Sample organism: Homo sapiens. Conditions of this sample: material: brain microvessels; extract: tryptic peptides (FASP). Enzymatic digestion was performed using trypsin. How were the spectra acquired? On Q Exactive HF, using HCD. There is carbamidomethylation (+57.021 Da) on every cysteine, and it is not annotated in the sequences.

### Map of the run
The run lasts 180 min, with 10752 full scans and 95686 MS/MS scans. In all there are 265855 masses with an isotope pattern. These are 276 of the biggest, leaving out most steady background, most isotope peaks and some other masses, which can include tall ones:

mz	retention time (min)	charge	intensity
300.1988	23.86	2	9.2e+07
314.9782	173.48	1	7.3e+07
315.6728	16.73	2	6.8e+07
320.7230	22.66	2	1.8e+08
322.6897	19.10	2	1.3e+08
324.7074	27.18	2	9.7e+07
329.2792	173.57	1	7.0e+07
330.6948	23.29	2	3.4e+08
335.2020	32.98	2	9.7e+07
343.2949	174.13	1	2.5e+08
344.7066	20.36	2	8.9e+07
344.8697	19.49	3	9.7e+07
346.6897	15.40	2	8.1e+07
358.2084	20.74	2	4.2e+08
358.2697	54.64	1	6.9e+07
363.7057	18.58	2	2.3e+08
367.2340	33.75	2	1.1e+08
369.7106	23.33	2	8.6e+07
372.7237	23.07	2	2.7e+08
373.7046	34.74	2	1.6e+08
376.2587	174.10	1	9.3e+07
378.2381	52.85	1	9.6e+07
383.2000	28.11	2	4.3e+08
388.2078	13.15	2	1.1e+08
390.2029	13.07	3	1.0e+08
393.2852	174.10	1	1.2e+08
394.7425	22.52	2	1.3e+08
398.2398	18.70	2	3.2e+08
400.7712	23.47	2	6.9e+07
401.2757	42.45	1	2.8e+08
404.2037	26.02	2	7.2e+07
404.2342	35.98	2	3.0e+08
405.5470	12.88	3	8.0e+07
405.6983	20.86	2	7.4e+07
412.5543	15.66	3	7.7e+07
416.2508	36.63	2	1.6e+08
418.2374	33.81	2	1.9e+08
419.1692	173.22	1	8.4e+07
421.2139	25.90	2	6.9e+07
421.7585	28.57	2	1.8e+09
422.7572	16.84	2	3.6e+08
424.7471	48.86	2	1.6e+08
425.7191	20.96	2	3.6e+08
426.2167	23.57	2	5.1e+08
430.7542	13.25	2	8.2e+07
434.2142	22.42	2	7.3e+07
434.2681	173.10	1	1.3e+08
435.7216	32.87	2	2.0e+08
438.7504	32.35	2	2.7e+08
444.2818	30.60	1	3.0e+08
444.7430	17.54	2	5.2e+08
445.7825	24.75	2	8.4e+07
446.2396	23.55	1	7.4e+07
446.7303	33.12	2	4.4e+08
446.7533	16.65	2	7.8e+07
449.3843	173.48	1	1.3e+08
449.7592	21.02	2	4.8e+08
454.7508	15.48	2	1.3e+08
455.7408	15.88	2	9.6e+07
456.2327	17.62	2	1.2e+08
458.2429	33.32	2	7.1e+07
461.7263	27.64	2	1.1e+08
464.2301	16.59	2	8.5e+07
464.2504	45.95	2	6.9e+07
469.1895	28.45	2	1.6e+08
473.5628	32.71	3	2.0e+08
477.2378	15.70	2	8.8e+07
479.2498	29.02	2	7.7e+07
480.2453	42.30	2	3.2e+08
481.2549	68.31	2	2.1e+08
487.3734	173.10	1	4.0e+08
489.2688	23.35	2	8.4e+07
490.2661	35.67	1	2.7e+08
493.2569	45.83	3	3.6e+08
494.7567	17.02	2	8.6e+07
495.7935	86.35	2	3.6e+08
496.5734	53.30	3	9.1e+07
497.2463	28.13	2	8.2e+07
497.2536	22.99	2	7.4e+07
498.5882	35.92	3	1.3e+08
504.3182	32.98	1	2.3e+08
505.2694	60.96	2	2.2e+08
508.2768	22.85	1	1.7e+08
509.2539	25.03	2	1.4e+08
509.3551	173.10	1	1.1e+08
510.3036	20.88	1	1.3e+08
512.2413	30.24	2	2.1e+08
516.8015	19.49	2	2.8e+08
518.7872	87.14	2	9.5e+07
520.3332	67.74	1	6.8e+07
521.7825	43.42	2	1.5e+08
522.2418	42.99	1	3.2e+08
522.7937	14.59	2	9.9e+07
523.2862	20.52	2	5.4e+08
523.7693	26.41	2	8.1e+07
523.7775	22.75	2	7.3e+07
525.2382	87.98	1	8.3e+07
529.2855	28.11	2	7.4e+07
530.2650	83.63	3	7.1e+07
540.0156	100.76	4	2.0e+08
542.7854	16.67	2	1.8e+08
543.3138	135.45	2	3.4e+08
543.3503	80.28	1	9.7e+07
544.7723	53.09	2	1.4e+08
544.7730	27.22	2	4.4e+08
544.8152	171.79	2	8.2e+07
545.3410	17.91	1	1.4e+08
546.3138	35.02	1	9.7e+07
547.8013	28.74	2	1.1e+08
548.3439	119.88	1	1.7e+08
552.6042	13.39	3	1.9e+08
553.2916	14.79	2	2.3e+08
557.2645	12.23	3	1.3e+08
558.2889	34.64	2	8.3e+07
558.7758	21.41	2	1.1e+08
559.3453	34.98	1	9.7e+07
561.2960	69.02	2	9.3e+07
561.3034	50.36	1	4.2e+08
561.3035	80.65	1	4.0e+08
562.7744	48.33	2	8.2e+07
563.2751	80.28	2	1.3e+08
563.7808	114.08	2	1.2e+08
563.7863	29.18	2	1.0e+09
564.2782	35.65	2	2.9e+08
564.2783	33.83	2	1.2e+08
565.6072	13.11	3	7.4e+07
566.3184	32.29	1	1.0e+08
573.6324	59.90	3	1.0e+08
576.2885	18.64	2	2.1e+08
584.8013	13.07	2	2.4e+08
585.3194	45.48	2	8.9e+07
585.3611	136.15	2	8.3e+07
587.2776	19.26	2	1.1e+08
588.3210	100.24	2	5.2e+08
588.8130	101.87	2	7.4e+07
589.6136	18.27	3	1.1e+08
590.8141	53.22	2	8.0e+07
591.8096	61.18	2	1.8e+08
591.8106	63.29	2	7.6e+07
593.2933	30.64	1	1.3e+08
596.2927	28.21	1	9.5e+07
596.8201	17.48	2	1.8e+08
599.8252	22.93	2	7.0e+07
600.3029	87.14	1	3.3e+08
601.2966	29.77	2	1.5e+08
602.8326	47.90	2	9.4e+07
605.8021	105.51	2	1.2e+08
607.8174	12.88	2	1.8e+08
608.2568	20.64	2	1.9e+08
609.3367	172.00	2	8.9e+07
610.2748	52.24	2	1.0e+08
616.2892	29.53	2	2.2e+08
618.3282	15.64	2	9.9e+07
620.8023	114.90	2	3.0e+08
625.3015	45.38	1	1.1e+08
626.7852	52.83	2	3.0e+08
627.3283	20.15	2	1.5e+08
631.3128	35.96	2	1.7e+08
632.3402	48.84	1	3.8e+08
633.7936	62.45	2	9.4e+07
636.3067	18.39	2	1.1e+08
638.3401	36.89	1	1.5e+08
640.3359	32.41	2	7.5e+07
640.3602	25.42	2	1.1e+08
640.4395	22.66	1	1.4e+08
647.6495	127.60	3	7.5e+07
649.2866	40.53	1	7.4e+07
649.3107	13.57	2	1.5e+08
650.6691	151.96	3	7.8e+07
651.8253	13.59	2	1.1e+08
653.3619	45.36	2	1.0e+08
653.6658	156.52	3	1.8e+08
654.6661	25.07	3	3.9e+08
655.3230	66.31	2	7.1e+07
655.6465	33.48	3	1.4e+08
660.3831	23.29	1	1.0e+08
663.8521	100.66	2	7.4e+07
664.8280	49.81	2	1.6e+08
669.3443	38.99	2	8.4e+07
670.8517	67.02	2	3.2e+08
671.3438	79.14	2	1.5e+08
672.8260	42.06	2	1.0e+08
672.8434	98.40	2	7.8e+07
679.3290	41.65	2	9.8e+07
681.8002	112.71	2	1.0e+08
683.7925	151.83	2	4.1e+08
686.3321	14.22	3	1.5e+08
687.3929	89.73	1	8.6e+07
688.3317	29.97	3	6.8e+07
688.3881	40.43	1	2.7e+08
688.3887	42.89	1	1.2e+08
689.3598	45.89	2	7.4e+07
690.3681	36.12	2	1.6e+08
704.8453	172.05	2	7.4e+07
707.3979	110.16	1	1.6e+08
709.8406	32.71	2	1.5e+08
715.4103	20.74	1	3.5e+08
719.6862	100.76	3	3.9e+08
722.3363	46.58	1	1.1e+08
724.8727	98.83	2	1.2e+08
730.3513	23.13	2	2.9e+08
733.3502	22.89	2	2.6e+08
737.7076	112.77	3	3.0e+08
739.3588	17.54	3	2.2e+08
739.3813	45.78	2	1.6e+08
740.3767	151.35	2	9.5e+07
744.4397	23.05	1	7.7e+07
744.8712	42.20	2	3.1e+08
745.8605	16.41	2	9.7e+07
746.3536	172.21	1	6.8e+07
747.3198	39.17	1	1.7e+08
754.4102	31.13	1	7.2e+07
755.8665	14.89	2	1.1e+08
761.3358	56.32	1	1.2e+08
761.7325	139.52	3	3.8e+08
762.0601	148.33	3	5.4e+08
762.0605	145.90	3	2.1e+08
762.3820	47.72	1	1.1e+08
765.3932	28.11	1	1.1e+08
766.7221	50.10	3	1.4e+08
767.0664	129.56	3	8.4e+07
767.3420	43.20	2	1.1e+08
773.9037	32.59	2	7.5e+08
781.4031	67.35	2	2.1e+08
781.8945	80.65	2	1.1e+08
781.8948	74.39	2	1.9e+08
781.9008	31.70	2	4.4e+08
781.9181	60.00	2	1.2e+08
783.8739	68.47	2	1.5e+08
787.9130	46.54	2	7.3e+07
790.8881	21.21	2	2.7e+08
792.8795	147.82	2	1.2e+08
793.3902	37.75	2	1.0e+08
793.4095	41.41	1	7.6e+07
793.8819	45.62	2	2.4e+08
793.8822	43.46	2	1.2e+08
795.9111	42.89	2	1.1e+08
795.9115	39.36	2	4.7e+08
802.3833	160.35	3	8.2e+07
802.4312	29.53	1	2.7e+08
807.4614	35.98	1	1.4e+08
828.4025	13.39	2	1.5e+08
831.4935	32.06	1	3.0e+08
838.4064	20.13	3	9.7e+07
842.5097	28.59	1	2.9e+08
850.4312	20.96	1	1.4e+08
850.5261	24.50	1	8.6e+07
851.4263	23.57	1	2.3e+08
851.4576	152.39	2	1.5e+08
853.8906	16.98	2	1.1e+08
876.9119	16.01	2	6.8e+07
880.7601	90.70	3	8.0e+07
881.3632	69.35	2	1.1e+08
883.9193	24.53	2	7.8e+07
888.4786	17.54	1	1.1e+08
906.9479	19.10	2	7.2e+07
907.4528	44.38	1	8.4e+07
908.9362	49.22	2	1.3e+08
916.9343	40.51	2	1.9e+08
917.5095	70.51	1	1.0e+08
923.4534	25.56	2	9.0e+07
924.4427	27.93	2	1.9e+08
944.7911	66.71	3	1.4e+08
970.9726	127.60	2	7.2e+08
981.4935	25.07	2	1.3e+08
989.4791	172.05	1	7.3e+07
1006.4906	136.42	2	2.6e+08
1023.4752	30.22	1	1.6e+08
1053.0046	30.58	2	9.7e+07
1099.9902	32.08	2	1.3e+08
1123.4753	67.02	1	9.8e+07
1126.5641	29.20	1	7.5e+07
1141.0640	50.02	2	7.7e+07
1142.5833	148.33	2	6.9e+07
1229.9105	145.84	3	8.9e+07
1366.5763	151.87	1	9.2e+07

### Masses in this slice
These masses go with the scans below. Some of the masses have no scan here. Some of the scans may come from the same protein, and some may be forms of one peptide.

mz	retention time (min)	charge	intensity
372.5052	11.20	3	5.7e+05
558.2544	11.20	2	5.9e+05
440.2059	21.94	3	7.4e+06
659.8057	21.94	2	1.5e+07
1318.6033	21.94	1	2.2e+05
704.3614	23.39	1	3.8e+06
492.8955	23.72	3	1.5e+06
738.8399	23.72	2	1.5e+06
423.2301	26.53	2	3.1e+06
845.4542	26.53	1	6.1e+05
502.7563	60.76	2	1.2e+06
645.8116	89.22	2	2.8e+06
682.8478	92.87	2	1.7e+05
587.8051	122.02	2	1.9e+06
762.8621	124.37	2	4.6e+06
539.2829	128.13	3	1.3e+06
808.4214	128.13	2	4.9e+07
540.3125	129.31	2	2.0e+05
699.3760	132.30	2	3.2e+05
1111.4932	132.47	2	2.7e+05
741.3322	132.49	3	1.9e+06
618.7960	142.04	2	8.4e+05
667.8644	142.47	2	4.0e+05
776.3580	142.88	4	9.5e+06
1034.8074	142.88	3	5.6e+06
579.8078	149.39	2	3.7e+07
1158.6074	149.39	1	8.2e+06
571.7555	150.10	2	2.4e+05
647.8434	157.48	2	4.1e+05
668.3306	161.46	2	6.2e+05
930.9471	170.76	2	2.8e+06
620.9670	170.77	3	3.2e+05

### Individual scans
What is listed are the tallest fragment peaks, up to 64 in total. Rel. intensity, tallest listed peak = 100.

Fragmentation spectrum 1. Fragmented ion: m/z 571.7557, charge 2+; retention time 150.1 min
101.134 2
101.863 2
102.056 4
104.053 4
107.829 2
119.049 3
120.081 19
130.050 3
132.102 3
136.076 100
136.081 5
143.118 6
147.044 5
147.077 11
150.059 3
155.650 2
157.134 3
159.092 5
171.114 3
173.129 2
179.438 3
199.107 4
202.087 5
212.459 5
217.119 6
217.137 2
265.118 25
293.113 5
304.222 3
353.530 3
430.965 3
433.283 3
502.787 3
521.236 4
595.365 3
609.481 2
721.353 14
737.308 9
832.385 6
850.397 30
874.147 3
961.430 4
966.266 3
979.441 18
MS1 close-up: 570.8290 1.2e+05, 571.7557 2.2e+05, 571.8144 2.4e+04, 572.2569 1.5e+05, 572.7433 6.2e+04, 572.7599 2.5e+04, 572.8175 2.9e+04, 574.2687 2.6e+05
Candidate: EYEISM[+15.9949]LNQ, 80%; else YEEISM[+15.9949]LNQ, 10%
The order of two neighbouring residues is in doubt.
From: Nuclear pore complex protein Nup205 (NUP205, Q92621), if the peptide is right
Identified fragments (top candidate): 147.08: y1, 521.24: y4, 721.35: y6, 850.40: y7, 293.11: b2, 130.05: y1-NH3, 832.39: y7-H2O, 102.06: a1, 265.12: a2, 104.05: Imm-M, 136.08: Imm-Y

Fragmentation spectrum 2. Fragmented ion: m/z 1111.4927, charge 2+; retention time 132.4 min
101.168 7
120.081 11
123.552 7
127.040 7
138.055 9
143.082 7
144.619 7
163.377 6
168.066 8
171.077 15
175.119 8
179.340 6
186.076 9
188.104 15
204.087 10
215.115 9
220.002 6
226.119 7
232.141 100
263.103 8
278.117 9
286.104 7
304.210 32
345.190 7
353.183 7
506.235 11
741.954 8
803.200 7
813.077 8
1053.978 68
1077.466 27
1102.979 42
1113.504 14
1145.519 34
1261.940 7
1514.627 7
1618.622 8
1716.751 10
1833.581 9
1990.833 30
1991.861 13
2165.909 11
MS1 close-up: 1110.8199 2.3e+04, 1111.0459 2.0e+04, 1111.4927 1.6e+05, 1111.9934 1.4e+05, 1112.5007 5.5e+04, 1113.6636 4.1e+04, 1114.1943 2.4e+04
Candidate: DFSRPQLGEDEFSYGFDGR, 90%
From: Heterogeneous nuclear ribonucleoprotein U-like protein 2 (HNRNPUL2, Q1KMD3)
Identified fragments: 175.12: y1, 232.14: y2, 1077.47: y9, 1716.75: y15, 1053.98: y18^2, 263.10: b2, 506.24: b4, 1145.52: b10, 1990.83: b17, 215.12: y2-NH3, 1102.98: precursor-NH3^2, 226.12: internal PQ, 120.08: Imm-F

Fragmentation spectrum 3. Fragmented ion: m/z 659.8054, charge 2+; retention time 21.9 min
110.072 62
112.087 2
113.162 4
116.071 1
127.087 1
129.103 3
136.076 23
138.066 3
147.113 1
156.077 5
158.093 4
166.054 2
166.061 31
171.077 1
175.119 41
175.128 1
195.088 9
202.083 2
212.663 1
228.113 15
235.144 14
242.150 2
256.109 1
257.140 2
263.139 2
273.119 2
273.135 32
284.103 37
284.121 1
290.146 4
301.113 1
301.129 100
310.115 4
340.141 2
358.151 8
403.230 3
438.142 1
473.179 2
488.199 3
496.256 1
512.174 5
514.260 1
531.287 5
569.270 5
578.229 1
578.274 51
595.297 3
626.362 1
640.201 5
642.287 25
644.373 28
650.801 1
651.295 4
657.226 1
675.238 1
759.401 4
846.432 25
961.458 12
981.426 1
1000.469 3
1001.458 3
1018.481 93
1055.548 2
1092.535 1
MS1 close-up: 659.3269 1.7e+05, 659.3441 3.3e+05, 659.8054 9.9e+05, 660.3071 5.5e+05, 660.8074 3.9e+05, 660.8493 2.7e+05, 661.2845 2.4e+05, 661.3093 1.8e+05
Candidate: YHGDSDLQLDR, 99%
From: Tubulin beta chain (TUBB, P07437)
Identified fragments: 175.12: y1, 290.15: y2, 403.23: y3, 531.29: y4, 644.37: y5, 759.40: y6, 846.43: y7, 961.46: y8, 1018.48: y9, 578.27: y10^2, 301.13: b2, 358.15: b3, 473.18: b4, 675.24: b6, 158.09: y1-NH3, 273.12: y2-NH3, 514.26: y4-NH3, 626.36: y5-H2O, 1000.47: y9-H2O, 1001.46: y9-NH3, 569.27: y10-H2O^2, 340.14: b3-H2O, 657.23: b6-H2O, 273.14: a2, 650.80: precursor-H2O^2, 651.30: precursor-NH3^2, 195.09: internal HG, 242.15: internal LQ, 310.12: internal HGD, 110.07: Imm-H, 112.09: Imm-R-NH3, 136.08: Imm-Y

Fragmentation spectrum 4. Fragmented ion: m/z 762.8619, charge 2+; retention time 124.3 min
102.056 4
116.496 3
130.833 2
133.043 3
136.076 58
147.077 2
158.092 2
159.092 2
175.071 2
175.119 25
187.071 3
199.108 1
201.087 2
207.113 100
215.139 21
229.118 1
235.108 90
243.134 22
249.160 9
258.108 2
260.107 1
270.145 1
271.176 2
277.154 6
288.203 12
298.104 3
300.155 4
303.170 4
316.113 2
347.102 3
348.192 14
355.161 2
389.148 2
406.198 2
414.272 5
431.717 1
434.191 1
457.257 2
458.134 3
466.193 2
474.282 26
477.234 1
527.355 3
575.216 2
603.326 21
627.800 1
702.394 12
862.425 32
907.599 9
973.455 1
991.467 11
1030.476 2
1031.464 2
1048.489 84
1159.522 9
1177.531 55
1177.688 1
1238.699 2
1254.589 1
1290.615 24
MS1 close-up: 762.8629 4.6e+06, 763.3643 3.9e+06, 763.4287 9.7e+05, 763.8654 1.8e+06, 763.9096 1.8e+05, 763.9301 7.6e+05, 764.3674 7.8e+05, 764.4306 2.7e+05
Candidate: AYLEGECVEWLR, 99%
From: HLA class I histocompatibility antigen, B alpha chain (HLA-B, P01889)
Identified fragments: 175.12: y1, 288.20: y2, 474.28: y3, 603.33: y4, 702.39: y5, 862.43: y6, 431.72: y6^2, 991.47: y7, 1048.49: y8, 1177.53: y9, 1290.62: y10, 235.11: b2, 348.19: b3, 477.23: b4, 158.09: y1-NH3, 271.18: y2-NH3, 457.26: y3-NH3, 973.46: y7-H2O, 1030.48: y8-H2O, 1031.46: y8-NH3, 1159.52: y9-H2O, 207.11: a2, 187.07: internal EG, 215.14: internal LE-CO, 229.12: internal VE, 243.13: internal LE, 249.16: internal YL-CO, 260.11: internal CV, 277.15: internal YL, 298.10: internal EGE-H2O, 300.16: internal LEG, 316.11: internal EGE, 347.10: internal GEC, 389.15: internal ECV, 406.20: internal YLE, 102.06: Imm-E, 133.04: Imm-C(cam), 136.08: Imm-Y, 159.09: Imm-W

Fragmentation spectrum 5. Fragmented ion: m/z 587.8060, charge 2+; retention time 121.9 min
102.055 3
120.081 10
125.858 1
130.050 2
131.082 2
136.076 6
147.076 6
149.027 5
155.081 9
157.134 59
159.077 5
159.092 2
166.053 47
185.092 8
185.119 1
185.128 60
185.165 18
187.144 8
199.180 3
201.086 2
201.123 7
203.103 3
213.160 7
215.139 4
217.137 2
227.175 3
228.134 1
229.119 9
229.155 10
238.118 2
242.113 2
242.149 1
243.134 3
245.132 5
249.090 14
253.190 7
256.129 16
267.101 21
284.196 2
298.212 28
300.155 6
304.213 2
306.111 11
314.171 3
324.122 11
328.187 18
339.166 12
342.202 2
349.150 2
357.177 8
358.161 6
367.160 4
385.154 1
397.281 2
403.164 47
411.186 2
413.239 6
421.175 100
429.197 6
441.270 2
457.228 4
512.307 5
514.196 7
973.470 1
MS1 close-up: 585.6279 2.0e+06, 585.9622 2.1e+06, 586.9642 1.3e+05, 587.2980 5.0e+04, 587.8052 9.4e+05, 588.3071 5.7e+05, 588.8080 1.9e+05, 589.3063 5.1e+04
Candidate: AILVDLEPGTM[+15.9949], 99%
From: Tubulin beta chain (TUBB, P07437) (or a close relative)
Identified fragments: 166.05: y1, 267.10: y2, 324.12: y3, 421.18: y4, 185.13: b2, 298.21: b3, 397.28: b4, 512.31: b5, 203.10: y2-CH4SO, 249.09: y2-H2O, 306.11: y3-H2O, 357.18: y4-CH4SO, 403.16: y4-H2O, 157.13: a2, 131.08: internal GT-CO, 155.08: internal PG, 159.08: internal GT, 185.17: internal LV-CO, 199.18: internal IL-CO, 201.12: internal DL-CO, 213.16: internal LV, 215.14: internal LE-CO, 227.18: internal IL, 229.12: internal DL, 238.12: internal PGT-H2O, 243.13: internal LE, 256.13: internal PGT, 328.19: internal LVD, 358.16: internal DLE, 441.27: internal ILVD, 457.23: internal VDLE, 102.06: Imm-E

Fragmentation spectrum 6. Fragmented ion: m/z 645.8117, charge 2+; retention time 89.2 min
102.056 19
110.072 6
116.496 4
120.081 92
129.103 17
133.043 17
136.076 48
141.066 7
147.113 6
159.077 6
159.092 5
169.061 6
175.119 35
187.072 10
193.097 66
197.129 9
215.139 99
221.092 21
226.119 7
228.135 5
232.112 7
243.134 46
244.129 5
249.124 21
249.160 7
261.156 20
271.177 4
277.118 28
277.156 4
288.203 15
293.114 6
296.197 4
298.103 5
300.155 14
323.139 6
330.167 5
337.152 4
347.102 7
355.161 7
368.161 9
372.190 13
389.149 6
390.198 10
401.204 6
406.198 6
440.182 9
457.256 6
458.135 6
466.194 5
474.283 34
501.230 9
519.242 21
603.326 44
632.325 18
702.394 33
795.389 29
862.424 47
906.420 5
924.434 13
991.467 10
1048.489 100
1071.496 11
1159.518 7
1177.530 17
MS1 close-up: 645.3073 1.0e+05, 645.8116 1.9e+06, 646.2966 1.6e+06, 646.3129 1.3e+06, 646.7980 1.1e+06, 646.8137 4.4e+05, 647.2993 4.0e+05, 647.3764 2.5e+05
Compared with scan 4, the neutral mass is about 234.10 Da lighter. The peaks in common include scan 4's y2, y3, y4, y5, y6, y7, y8 and y9. Moved by the same mass: that scan's b4 to 243.13 (b2 here).
Candidate: LEGECVEWLR, 99%
From: HLA class I histocompatibility antigen, B alpha chain (HLA-B, P01889)
Identified fragments: 175.12: y1, 288.20: y2, 474.28: y3, 603.33: y4, 702.39: y5, 862.42: y6, 991.47: y7, 1048.49: y8, 1177.53: y9, 243.13: b2, 300.16: b3, 271.18: y2-NH3, 457.26: y3-NH3, 1159.52: y9-H2O, 215.14: a2, 159.08: internal EG-CO, 169.06: internal EG-H2O, 187.07: internal EG, 347.10: internal GEC, 389.15: internal ECV, 102.06: Imm-E, 133.04: Imm-C(cam), 159.09: Imm-W

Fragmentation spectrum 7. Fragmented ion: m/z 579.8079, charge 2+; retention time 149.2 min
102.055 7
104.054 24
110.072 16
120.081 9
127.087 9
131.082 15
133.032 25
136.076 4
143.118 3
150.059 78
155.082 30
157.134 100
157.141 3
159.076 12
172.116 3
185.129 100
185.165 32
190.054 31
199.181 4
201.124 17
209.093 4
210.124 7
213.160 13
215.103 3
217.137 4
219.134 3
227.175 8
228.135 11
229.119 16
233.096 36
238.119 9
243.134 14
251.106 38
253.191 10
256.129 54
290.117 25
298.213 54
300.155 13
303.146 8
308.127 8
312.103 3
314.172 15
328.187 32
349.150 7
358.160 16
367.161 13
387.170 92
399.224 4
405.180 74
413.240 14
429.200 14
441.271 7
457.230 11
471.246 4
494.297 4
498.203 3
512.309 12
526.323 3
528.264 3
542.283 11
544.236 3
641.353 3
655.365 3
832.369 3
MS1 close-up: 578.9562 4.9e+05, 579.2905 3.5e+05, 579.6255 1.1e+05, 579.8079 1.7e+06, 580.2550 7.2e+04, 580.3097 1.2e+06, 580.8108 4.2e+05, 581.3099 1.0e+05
Compared with scan 5, this peptide measures about 16.00 Da lighter. Shared peaks include that scan's b2, b3 and b5. Shifted by that mass: that scan's y1 to 150.06, y2 to 251.11, y3 to 308.13, y4 to 405.18.
Candidate: AILVDLEPGTM, 99%
From: Tubulin beta chain (TUBB, P07437) (or a close relative)
Identified fragments: 150.06: y1, 251.11: y2, 308.13: y3, 405.18: y4, 185.13: b2, 298.21: b3, 512.31: b5, 233.10: y2-H2O, 290.12: y3-H2O, 387.17: y4-H2O, 494.30: b5-H2O, 157.13: a2, 127.09: internal PG-CO, 131.08: internal GT-CO, 155.08: internal PG, 159.08: internal GT, 185.17: internal LV-CO, 199.18: internal IL-CO, 201.12: internal DL-CO, 213.16: internal LV, 215.10: internal VD, 227.18: internal IL, 229.12: internal DL, 238.12: internal PGT-H2O, 243.13: internal LE, 256.13: internal PGT, 328.19: internal LVD, 358.16: internal DLE, 441.27: internal ILVD, 457.23: internal VDLE, 102.06: Imm-E, 104.05: Imm-M

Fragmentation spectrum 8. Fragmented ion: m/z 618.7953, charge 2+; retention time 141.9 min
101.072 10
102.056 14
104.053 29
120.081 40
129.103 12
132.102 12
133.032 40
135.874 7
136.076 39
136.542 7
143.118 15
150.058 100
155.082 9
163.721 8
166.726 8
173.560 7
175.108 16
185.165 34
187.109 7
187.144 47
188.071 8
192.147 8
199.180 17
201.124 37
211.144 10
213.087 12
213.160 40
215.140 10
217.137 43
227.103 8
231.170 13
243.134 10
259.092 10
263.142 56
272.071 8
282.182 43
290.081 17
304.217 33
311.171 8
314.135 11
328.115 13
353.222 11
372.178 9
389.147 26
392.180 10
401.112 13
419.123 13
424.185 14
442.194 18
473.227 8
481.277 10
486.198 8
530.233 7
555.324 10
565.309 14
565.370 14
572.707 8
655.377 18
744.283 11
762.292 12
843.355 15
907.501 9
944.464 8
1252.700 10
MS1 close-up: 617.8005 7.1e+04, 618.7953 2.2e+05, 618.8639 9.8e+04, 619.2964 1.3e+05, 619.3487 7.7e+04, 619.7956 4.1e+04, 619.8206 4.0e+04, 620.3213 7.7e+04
Candidate: TIEECEVILM, 99%
From: Heterogeneous nuclear ribonucleoprotein U-like protein 2 (HNRNPUL2, Q1KMD3)
Identified fragments: 150.06: y1, 263.14: y2, 215.14: b2, 473.23: b4, 762.29: b6, 744.28: b6-H2O, 843.36: b7-H2O, 187.14: a2, 372.18: internal IEE, 389.15: internal CEV, 401.11: internal EEC-H2O, 419.12: internal EEC, 102.06: Imm-E, 104.05: Imm-M

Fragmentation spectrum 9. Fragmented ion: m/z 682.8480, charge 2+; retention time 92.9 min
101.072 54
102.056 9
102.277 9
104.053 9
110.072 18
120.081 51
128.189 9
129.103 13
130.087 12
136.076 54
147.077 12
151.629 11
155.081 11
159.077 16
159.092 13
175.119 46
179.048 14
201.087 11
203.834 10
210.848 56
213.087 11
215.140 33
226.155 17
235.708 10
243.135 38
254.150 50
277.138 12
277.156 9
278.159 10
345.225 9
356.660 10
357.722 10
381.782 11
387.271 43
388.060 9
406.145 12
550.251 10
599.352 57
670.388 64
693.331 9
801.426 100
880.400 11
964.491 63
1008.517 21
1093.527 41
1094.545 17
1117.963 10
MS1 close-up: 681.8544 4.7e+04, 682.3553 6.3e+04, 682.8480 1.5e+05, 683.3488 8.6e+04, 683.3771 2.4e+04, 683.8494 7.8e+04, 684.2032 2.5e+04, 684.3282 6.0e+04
Candidate: GTIEYMAPDIVR, 99%
From: Ribosomal protein S6 kinase alpha-5 (RPS6KA5, O75582)
Identified fragments: 175.12: y1, 387.27: y3, 599.35: y5, 670.39: y6, 801.43: y7, 964.49: y8, 1093.53: y9, 159.08: b2, 254.15: b3-H2O, 213.09: internal PD, 215.14: internal TI, 243.14: internal IE, 102.06: Imm-E, 104.05: Imm-M, 136.08: Imm-Y

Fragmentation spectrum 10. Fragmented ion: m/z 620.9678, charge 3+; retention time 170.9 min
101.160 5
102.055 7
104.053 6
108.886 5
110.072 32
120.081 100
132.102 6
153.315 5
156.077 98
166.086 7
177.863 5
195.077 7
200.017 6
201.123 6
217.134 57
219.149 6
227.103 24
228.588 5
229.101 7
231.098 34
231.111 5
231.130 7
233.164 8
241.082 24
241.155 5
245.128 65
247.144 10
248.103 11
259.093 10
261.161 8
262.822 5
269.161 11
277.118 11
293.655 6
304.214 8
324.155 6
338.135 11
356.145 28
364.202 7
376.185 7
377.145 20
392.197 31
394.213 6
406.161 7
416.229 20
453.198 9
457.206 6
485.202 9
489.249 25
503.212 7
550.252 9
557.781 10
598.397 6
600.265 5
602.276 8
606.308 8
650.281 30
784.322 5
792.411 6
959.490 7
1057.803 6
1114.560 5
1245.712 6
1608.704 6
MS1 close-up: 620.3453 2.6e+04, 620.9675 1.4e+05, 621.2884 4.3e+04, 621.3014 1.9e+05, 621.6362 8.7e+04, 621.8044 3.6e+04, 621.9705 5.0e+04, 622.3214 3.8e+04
Candidate: EEPFFPPPEEFVFIH, 99%
From: Heterogeneous nuclear ribonucleoprotein U-like protein 2 (HNRNPUL2, Q1KMD3)
Identified fragments: 156.08: y1, 269.16: y2, 416.23: y3, 1114.56: y9, 557.78: y9^2, 606.31: y10^2, 259.09: b2, 356.15: b3, 503.21: b4, 650.28: b5, 241.08: b2-H2O, 338.14: b3-H2O, 485.20: b4-H2O, 102.06: a1, 231.10: a2, 217.13: internal PF-CO, 219.15: internal FV-CO, 227.10: internal EP, 233.16: internal FI-CO, 245.13: internal PF, 247.14: internal FV, 261.16: internal FI, 277.12: internal EF, 324.16: internal PPE, 376.19: internal EFV, 392.20: internal PFF, 394.21: internal FVF, 406.16: internal EEF, 453.20: internal PPEE, 489.25: internal PFFP, 550.25: internal PPPEE, 600.27: internal PPEEF, 110.07: Imm-H, 120.08: Imm-F

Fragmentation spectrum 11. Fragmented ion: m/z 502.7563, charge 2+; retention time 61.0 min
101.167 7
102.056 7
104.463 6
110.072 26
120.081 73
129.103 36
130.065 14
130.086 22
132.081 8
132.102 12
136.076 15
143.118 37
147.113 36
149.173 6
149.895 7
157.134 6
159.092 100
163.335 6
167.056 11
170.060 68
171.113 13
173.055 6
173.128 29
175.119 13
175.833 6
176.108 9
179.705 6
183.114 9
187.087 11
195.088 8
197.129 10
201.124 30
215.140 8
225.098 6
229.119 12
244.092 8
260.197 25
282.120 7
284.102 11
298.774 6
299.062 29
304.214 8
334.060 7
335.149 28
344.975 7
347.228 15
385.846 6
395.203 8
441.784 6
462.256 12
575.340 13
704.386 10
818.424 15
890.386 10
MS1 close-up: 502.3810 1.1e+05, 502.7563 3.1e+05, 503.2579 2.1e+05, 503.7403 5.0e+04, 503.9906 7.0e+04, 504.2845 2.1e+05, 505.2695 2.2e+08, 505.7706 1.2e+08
Candidate: WNELDSLK, 99%
From: Kinectin (KTN1, Q86UP2)
Identified fragments: 147.11: y1, 260.20: y2, 347.23: y3, 462.26: y4, 575.34: y5, 704.39: y6, 818.42: y7, 129.10: y1-H2O, 130.09: y1-NH3, 284.10: b2-NH3, 102.06: Imm-E, 159.09: Imm-W

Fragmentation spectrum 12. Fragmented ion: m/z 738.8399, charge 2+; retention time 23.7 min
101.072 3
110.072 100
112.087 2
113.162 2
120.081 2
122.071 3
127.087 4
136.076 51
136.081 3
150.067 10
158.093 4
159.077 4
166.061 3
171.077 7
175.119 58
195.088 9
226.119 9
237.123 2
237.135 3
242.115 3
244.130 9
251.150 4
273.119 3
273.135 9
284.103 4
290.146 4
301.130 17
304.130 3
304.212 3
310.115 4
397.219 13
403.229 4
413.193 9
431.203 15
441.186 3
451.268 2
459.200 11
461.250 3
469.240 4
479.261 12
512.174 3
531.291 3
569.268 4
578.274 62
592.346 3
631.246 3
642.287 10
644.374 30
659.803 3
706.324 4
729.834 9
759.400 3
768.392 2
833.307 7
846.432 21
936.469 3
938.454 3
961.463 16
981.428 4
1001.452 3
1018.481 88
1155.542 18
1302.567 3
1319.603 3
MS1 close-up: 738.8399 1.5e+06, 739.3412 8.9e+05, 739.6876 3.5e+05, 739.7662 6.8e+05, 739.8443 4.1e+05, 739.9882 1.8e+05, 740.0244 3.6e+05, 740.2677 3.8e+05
Relative to scan 3, this peptide measures about 158.07 Da heavier. Recurring here: scan 3's y3, y4, y5, y6, y7, y8, y9 and y10^2. Moved by the same mass: that scan's b2 to 459.20 (b4 here), b4 to 631.25 (b6 here), b6 to 833.31 (b8 here).
Candidate: GTYHGDSDLQLDR, 99%
From: Tubulin beta chain (TUBB, P07437)
Identified fragments: 175.12: y1, 290.15: y2, 403.23: y3, 531.29: y4, 644.37: y5, 759.40: y6, 846.43: y7, 961.46: y8, 1018.48: y9, 1155.54: y10, 578.27: y10^2, 659.80: y11^2, 159.08: b2, 459.20: b4, 631.25: b6, 833.31: b8, 1302.57: b12, 158.09: y1-NH3, 273.12: y2-NH3, 1001.45: y9-NH3, 569.27: y10-H2O^2, 304.13: b3-H2O, 441.19: b4-H2O, 431.20: a4, 729.83: precursor-H2O^2, 195.09: internal HG, 273.14: internal YH-CO, 301.13: internal YH, 310.12: internal HGD, 101.07: Imm-Q, 110.07: Imm-H, 112.09: Imm-R-NH3, 136.08: Imm-Y

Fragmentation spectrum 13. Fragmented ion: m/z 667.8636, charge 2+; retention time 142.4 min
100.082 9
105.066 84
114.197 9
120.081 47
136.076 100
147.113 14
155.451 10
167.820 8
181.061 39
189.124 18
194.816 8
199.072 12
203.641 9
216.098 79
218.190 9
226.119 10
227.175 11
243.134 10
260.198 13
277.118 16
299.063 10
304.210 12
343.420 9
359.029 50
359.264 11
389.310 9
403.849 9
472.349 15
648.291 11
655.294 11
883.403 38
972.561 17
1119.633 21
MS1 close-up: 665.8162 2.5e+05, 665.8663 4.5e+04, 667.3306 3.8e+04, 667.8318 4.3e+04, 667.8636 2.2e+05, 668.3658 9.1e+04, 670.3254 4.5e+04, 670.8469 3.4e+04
Candidate: SQFEELEIVLK, 99%
From: Kinectin (KTN1, Q86UP2)
Identified fragments: 147.11: y1, 260.20: y2, 359.26: y3, 472.35: y4, 972.56: y8, 1119.63: y9, 216.10: b2, 199.07: b2-NH3, 120.08: Imm-F

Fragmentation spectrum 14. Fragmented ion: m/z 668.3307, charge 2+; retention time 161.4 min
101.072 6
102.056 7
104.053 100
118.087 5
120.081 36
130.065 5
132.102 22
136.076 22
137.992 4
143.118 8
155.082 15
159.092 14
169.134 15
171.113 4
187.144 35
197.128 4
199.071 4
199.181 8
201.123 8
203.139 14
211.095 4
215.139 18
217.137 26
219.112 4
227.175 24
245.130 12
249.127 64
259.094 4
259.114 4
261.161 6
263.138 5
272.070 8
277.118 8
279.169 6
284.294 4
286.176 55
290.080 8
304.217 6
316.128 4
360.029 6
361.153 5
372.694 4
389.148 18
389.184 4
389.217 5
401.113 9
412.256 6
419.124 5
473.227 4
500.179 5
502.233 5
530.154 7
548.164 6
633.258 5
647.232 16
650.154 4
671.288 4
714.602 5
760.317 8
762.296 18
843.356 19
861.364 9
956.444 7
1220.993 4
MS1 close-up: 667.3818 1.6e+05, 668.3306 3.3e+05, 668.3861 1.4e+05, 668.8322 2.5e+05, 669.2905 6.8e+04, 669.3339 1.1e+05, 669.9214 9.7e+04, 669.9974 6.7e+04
Compared with scan 8, the neutral mass is about 99.07 Da heavier. The peaks in common include scan 8's b2, b4 and b6. Shifted by that mass: that scan's y1 to 249.13 (y2 here).
Candidate: TIEECEVILMV, 99%
From: Heterogeneous nuclear ribonucleoprotein U-like protein 2 (HNRNPUL2, Q1KMD3)
Identified fragments: 118.09: y1, 249.13: y2, 215.14: b2, 473.23: b4, 633.26: b5, 762.30: b6, 861.36: b7, 197.13: b2-H2O, 843.36: b7-H2O, 956.44: b8-H2O, 187.14: a2, 389.15: internal CEV, 401.11: internal EEC-H2O, 419.12: internal EEC, 502.23: internal CEVI, 548.16: internal EECE, 102.06: Imm-E, 104.05: Imm-M

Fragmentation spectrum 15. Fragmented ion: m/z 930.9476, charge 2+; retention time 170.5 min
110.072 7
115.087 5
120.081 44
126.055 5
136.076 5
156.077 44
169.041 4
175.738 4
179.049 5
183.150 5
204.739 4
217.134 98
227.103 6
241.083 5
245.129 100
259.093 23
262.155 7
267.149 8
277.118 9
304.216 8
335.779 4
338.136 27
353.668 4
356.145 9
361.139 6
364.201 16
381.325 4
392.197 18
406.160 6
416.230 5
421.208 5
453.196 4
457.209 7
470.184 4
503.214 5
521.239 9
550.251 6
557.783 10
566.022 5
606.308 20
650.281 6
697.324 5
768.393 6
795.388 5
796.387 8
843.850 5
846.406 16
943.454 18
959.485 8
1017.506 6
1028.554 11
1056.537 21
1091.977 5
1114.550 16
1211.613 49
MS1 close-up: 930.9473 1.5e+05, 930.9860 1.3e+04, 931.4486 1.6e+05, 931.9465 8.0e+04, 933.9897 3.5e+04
The same neutral mass as scan 10, in a different charge state and at about the same time. Shared peaks include scan 10's b3, b4, b5, y1, y3, y9, y9^2 and y10^2.
Candidate: EEPFFPPPEEFVFIH, 99%
From: Heterogeneous nuclear ribonucleoprotein U-like protein 2 (HNRNPUL2, Q1KMD3)
Identified fragments: 156.08: y1, 416.23: y3, 1017.51: y8, 1114.55: y9, 557.78: y9^2, 1211.61: y10, 606.31: y10^2, 259.09: b2, 356.15: b3, 503.21: b4, 650.28: b5, 241.08: b2-H2O, 338.14: b3-H2O, 392.20: internal PFF, 406.16: internal EEF, 421.21: internal PPPE, 453.20: internal PPEE, 521.24: internal EPFF, 550.25: internal PPPEE, 697.32: internal PPPEEF, 110.07: Imm-H, 120.08: Imm-F

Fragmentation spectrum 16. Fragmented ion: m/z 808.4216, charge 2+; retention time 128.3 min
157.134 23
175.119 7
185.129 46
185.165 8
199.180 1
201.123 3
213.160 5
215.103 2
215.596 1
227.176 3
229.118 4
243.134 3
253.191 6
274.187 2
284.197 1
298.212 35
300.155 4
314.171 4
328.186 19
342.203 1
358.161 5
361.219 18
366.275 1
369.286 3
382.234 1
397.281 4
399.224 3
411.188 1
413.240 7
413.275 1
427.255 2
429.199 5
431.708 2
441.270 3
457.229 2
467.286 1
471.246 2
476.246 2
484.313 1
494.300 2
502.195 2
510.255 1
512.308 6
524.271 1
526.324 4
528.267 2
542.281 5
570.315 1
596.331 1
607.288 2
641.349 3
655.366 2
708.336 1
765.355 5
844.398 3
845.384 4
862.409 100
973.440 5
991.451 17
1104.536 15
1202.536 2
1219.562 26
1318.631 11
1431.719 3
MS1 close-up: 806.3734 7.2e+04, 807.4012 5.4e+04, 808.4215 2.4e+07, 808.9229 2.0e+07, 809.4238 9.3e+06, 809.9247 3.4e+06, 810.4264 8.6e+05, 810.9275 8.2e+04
Relative to scan 7, the neutral mass is about 457.23 Da heavier. The peaks in common include scan 7's b2, b3 and b5. Shifted by that mass: that scan's y1 to 607.29 (y5 here), y2 to 708.34 (y6 here), y3 to 765.36 (y7 here), y4 to 862.41 (y8 here).
Candidate: AILVDLEPGTMDSVR, 99%
From: Tubulin beta chain (TUBB, P07437) (or a close relative)
Identified fragments: 175.12: y1, 274.19: y2, 361.22: y3, 476.25: y4, 607.29: y5, 708.34: y6, 765.36: y7, 862.41: y8, 431.71: y8^2, 991.45: y9, 1104.54: y10, 1219.56: y11, 1318.63: y12, 1431.72: y13, 185.13: b2, 298.21: b3, 397.28: b4, 512.31: b5, 844.40: y8-H2O, 845.38: y8-NH3, 973.44: y9-H2O, 1202.54: y11-NH3, 494.30: b5-H2O, 157.13: a2, 369.29: a4, 484.31: a5, 185.17: internal LV-CO, 199.18: internal IL-CO, 201.12: internal DL-CO, 213.16: internal LV, 215.10: internal VD, 227.18: internal IL, 229.12: internal DL, 243.13: internal LE, 328.19: internal LVD, 358.16: internal DLE, 441.27: internal ILVD, 457.23: internal VDLE, 502.20: internal PGTMD

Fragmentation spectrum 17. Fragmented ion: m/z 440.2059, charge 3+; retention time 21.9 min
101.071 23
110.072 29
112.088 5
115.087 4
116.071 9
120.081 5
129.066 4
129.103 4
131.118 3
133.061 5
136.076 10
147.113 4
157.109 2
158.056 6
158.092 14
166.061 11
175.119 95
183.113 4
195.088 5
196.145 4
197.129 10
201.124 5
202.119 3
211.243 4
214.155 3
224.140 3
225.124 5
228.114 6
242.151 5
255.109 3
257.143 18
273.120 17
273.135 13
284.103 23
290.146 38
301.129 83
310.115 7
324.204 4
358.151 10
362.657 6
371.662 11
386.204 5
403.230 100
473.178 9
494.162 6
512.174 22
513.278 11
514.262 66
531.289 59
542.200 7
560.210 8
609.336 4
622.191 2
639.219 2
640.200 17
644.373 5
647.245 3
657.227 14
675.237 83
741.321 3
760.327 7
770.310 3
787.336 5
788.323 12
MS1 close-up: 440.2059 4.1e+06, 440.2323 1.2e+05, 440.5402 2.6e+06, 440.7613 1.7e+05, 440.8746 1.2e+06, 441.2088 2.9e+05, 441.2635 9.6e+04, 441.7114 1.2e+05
Same neutral mass as scan 3, in a different charge state and at about the same time. Shared peaks include scan 3's b3, b4, b6, y1, y2, y3, y4 and y5.
Candidate: YHGDSDLQLDR, 99%
From: Tubulin beta chain (TUBB, P07437)
Identified fragments: 175.12: y1, 290.15: y2, 403.23: y3, 202.12: y3^2, 531.29: y4, 644.37: y5, 301.13: b2, 358.15: b3, 473.18: b4, 560.21: b5, 675.24: b6, 788.32: b7, 157.11: y1-H2O, 158.09: y1-NH3, 273.12: y2-NH3, 386.20: y3-NH3, 513.28: y4-H2O, 514.26: y4-NH3, 257.14: y4-H2O^2, 542.20: b5-H2O, 657.23: b6-H2O, 770.31: b7-H2O, 273.14: a2, 647.25: a6, 760.33: a7, 195.09: internal HG, 214.16: internal LQ-CO, 242.15: internal LQ, 310.12: internal HGD, 101.07: Imm-Q, 110.07: Imm-H, 112.09: Imm-R-NH3, 136.08: Imm-Y

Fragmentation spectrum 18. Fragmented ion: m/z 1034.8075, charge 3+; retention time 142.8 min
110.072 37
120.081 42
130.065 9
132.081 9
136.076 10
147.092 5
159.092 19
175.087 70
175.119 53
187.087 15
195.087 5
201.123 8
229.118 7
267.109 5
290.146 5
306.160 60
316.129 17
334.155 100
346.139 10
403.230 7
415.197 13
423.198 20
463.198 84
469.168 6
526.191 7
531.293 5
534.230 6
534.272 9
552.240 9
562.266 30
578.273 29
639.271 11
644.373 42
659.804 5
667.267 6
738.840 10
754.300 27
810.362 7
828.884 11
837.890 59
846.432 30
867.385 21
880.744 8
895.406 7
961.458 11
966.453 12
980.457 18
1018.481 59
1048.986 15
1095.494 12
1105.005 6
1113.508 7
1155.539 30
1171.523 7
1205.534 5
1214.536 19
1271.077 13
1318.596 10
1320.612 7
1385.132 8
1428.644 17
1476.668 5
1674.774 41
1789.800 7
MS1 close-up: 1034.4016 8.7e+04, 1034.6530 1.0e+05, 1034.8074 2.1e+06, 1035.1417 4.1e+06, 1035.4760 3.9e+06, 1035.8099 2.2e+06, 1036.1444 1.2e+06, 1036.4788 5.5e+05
Relative to scan 12, this peptide measures about 1625.74 Da heavier. The peaks in common include scan 12's y4, y5, y7, y8, y9, y10, y10^2 and y11^2.
Candidate: FWEVISDEHGIDPTGTYHGDSDLQLDR, 99%
From: Tubulin beta chain (TUBB, P07437)
Identified fragments: 175.12: y1, 290.15: y2, 403.23: y3, 531.29: y4, 644.37: y5, 846.43: y7, 961.46: y8, 1018.48: y9, 1155.54: y10, 578.27: y10^2, 1318.60: y11, 659.80: y11^2, 1476.67: y13, 738.84: y13^2, 1674.77: y15, 837.89: y15^2, 1789.80: y16, 895.41: y16^2, 980.46: y18^2, 1048.99: y19^2, 1113.51: y20^2, 1214.54: y22^2, 1271.08: y23^2, 1320.61: y24^2, 880.74: y24^3, 1385.13: y25^2, 334.16: b2, 463.20: b3, 562.27: b4, 1428.64: b12, 828.88: y15-H2O^2, 1205.53: y22-H2O^2, 306.16: a2, 534.27: a4, 195.09: internal HG, 201.12: internal IS, 229.12: internal EV, 267.11: internal EH, 316.13: internal WE, 415.20: internal WEV, 423.20: internal HGID, 469.17: internal SDEH, 110.07: Imm-H, 120.08: Imm-F, 136.08: Imm-Y, 159.09: Imm-W

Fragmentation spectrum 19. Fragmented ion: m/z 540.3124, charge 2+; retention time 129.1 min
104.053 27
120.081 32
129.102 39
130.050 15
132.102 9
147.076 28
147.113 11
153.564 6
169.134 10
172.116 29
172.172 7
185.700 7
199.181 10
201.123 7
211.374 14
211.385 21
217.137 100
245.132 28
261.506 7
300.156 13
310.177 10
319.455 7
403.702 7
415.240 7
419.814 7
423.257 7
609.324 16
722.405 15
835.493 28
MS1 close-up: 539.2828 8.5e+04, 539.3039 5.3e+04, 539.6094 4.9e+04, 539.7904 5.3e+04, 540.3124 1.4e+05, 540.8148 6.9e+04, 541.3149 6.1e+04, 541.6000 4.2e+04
Candidate: MLLIGELYK, 99%
From: Nuclear pore complex protein Nup205 (NUP205, Q92621)
Identified fragments: 147.11: y1, 310.18: y2, 423.26: y3, 609.32: y5, 722.41: y6, 835.49: y7, 245.13: b2, 129.10: y1-H2O, 217.14: a2, 300.16: internal IGE, 104.05: Imm-M

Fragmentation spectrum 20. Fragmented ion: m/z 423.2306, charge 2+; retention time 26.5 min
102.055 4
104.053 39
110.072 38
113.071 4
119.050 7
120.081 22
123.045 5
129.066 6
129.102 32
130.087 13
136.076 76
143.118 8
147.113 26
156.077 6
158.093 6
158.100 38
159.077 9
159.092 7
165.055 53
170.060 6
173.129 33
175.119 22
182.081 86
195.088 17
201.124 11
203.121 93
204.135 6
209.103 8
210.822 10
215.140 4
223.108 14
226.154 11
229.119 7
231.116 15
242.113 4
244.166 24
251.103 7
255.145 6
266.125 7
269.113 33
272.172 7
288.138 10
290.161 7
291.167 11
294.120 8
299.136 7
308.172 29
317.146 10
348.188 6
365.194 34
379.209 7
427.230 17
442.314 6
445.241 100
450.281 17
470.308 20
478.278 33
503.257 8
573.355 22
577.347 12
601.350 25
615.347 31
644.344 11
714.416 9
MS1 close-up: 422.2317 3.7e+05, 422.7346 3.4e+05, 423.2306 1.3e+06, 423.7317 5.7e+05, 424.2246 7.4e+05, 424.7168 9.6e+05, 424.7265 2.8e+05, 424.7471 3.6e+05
Candidate: MVGLPGSGK, 99%
From: Heterogeneous nuclear ribonucleoprotein U-like protein 2 (HNRNPUL2, Q1KMD3)
Identified fragments: 147.11: y1, 204.14: y2, 291.17: y3, 348.19: y4, 445.24: y5, 615.35: y7, 714.42: y8, 231.12: b2, 288.14: b3, 129.10: y1-H2O, 130.09: y1-NH3, 427.23: y5-H2O, 203.12: a2, 242.11: internal PGS, 299.14: internal PGSG, 104.05: Imm-M

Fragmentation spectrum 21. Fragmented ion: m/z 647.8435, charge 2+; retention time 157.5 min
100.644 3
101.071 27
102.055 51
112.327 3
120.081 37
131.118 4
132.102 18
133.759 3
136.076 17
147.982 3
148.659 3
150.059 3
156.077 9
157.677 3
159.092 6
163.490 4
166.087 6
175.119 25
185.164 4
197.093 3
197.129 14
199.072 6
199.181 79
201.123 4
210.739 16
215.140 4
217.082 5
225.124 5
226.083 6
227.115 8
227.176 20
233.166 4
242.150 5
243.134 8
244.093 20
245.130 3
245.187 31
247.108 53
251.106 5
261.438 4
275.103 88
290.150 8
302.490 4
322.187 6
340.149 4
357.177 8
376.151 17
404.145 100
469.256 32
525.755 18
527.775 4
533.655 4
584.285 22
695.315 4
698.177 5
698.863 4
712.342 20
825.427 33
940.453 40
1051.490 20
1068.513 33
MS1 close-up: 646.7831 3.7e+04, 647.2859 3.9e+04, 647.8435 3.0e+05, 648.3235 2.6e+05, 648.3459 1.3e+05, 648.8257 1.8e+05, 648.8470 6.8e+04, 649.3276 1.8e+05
Candidate: LLQDLQDFFR, 99%
From: SLIT-ROBO Rho GTPase-activating protein 2 (SRGAP2, O75044) (or a close relative)
Identified fragments: 175.12: y1, 322.19: y2, 469.26: y3, 584.29: y4, 712.34: y5, 825.43: y6, 940.45: y7, 1068.51: y8, 227.18: b2, 695.32: y5-NH3, 1051.49: y8-NH3, 525.76: y8-H2O^2, 199.18: a2, 357.18: internal LQD, 101.07: Imm-Q, 120.08: Imm-F

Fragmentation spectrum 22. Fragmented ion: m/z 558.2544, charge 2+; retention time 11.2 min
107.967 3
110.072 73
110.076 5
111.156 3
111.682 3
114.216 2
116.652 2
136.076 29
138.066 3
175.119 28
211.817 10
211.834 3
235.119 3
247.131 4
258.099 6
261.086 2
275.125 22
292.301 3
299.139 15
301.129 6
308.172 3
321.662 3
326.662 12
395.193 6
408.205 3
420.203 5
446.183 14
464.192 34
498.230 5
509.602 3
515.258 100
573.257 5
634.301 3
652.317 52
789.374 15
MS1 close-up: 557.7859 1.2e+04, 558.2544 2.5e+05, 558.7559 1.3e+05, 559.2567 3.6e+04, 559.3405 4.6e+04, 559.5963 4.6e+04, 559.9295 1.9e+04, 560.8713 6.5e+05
Candidate: YYHHPQDR, 95%
From: Heterogeneous nuclear ribonucleoprotein U-like protein 2 (HNRNPUL2, Q1KMD3)
Identified fragments: 175.12: y1, 515.26: y4, 652.32: y5, 326.66: y5^2, 789.37: y6, 395.19: y6^2, 464.19: b3, 301.13: b4^2, 498.23: y4-NH3, 634.30: y5-H2O, 446.18: b3-H2O, 299.14: a2, 235.12: internal HP, 247.13: internal HH-CO, 275.13: internal HH, 110.07: Imm-H, 136.08: Imm-Y

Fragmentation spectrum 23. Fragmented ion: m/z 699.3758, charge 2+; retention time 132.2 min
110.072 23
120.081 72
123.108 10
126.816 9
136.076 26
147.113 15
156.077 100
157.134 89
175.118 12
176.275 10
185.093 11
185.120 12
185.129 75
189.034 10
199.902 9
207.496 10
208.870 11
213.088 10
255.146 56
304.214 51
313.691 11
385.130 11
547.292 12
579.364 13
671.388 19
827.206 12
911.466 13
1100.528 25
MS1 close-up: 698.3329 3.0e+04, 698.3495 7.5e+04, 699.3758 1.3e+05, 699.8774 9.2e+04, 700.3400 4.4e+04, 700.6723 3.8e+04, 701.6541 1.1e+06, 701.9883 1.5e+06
Candidate: IALGNEEGLFVVH, 90%
From: Serine/threonine-protein kinase MRCK alpha (CDC42BPA, Q5VT25)
Identified fragments: 156.08: y1, 255.15: y2, 671.39: y6, 1100.53: y10, 185.13: b2, 911.47: y8-H2O, 157.13: a2, 110.07: Imm-H, 120.08: Imm-F

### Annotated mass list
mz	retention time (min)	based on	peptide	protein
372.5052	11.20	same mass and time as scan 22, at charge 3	YYHHPQDR	HNRNPUL2
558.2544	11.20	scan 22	YYHHPQDR	HNRNPUL2
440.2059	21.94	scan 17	YHGDSDLQLDR	TUBB
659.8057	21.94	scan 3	YHGDSDLQLDR	TUBB
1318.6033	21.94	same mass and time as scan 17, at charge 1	YHGDSDLQLDR	TUBB
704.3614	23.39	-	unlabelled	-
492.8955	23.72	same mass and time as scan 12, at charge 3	GTYHGDSDLQLDR	TUBB
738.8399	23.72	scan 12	GTYHGDSDLQLDR	TUBB
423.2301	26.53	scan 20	MVGLPGSGK	HNRNPUL2
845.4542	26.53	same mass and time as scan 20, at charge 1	MVGLPGSGK	HNRNPUL2
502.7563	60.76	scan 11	WNELDSLK	KTN1
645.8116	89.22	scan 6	LEGECVEWLR	HLA-B
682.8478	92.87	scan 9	GTIEYMAPDIVR	RPS6KA5
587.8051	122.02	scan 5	AILVDLEPGTM[+15.9949]	TUBB (or a close relative)
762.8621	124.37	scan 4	AYLEGECVEWLR	HLA-B
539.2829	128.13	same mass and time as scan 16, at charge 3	AILVDLEPGTMDSVR	TUBB (or a close relative)
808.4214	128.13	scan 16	AILVDLEPGTMDSVR	TUBB (or a close relative)
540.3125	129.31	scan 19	MLLIGELYK	NUP205
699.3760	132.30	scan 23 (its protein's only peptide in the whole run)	IALGNEEGLFVVH	CDC42BPA (rests on one peptide)
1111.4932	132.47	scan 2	DFSRPQLGEDEFSYGFDGR	HNRNPUL2
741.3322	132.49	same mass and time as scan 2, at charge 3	DFSRPQLGEDEFSYGFDGR	HNRNPUL2
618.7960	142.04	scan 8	TIEECEVILM	HNRNPUL2
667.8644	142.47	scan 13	SQFEELEIVLK	KTN1
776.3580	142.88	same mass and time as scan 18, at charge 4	FWEVISDEHGIDPTGTYHGDSDLQLDR	TUBB
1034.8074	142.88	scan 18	FWEVISDEHGIDPTGTYHGDSDLQLDR	TUBB
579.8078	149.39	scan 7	AILVDLEPGTM	TUBB (or a close relative)
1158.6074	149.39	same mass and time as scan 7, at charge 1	AILVDLEPGTM	TUBB (or a close relative)
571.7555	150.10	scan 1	EYEISM[+15.9949]LNQ (uncertain)	NUP205, if the peptide is right
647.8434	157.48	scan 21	LLQDLQDFFR	SRGAP2 (or a close relative)
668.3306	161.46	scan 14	TIEECEVILMV	HNRNPUL2
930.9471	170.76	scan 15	EEPFFPPPEEFVFIH	HNRNPUL2
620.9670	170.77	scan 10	EEPFFPPPEEFVFIH	HNRNPUL2

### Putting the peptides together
- Scans 2, 8, 10, 14, 15, 20 and 22: 6 peptides of Heterogeneous nuclear ribonucleoprotein U-like protein 2 (HNRNPUL2, Q1KMD3). These scans cover residues 321-339, 418-432, 448-465 and 726-733 of its 747 residues.
- Scans 3, 5, 7, 12, 16, 17 and 18: 5 peptides of Tubulin beta chain (TUBB, P07437). These scans cover residues 20-46 and 63-77 of its 444 residues. 2 of the peptides could also come from a close relative.
- Scans 4 and 6: 2 peptides of HLA class I histocompatibility antigen, B alpha chain (HLA-B, P01889). These scans cover residues 182-193 of its 362 residues.
- Scans 11 and 13: 2 peptides of Kinectin (KTN1, Q86UP2). These scans cover residues 926-936 and 1012-1019 of its 1357 residues.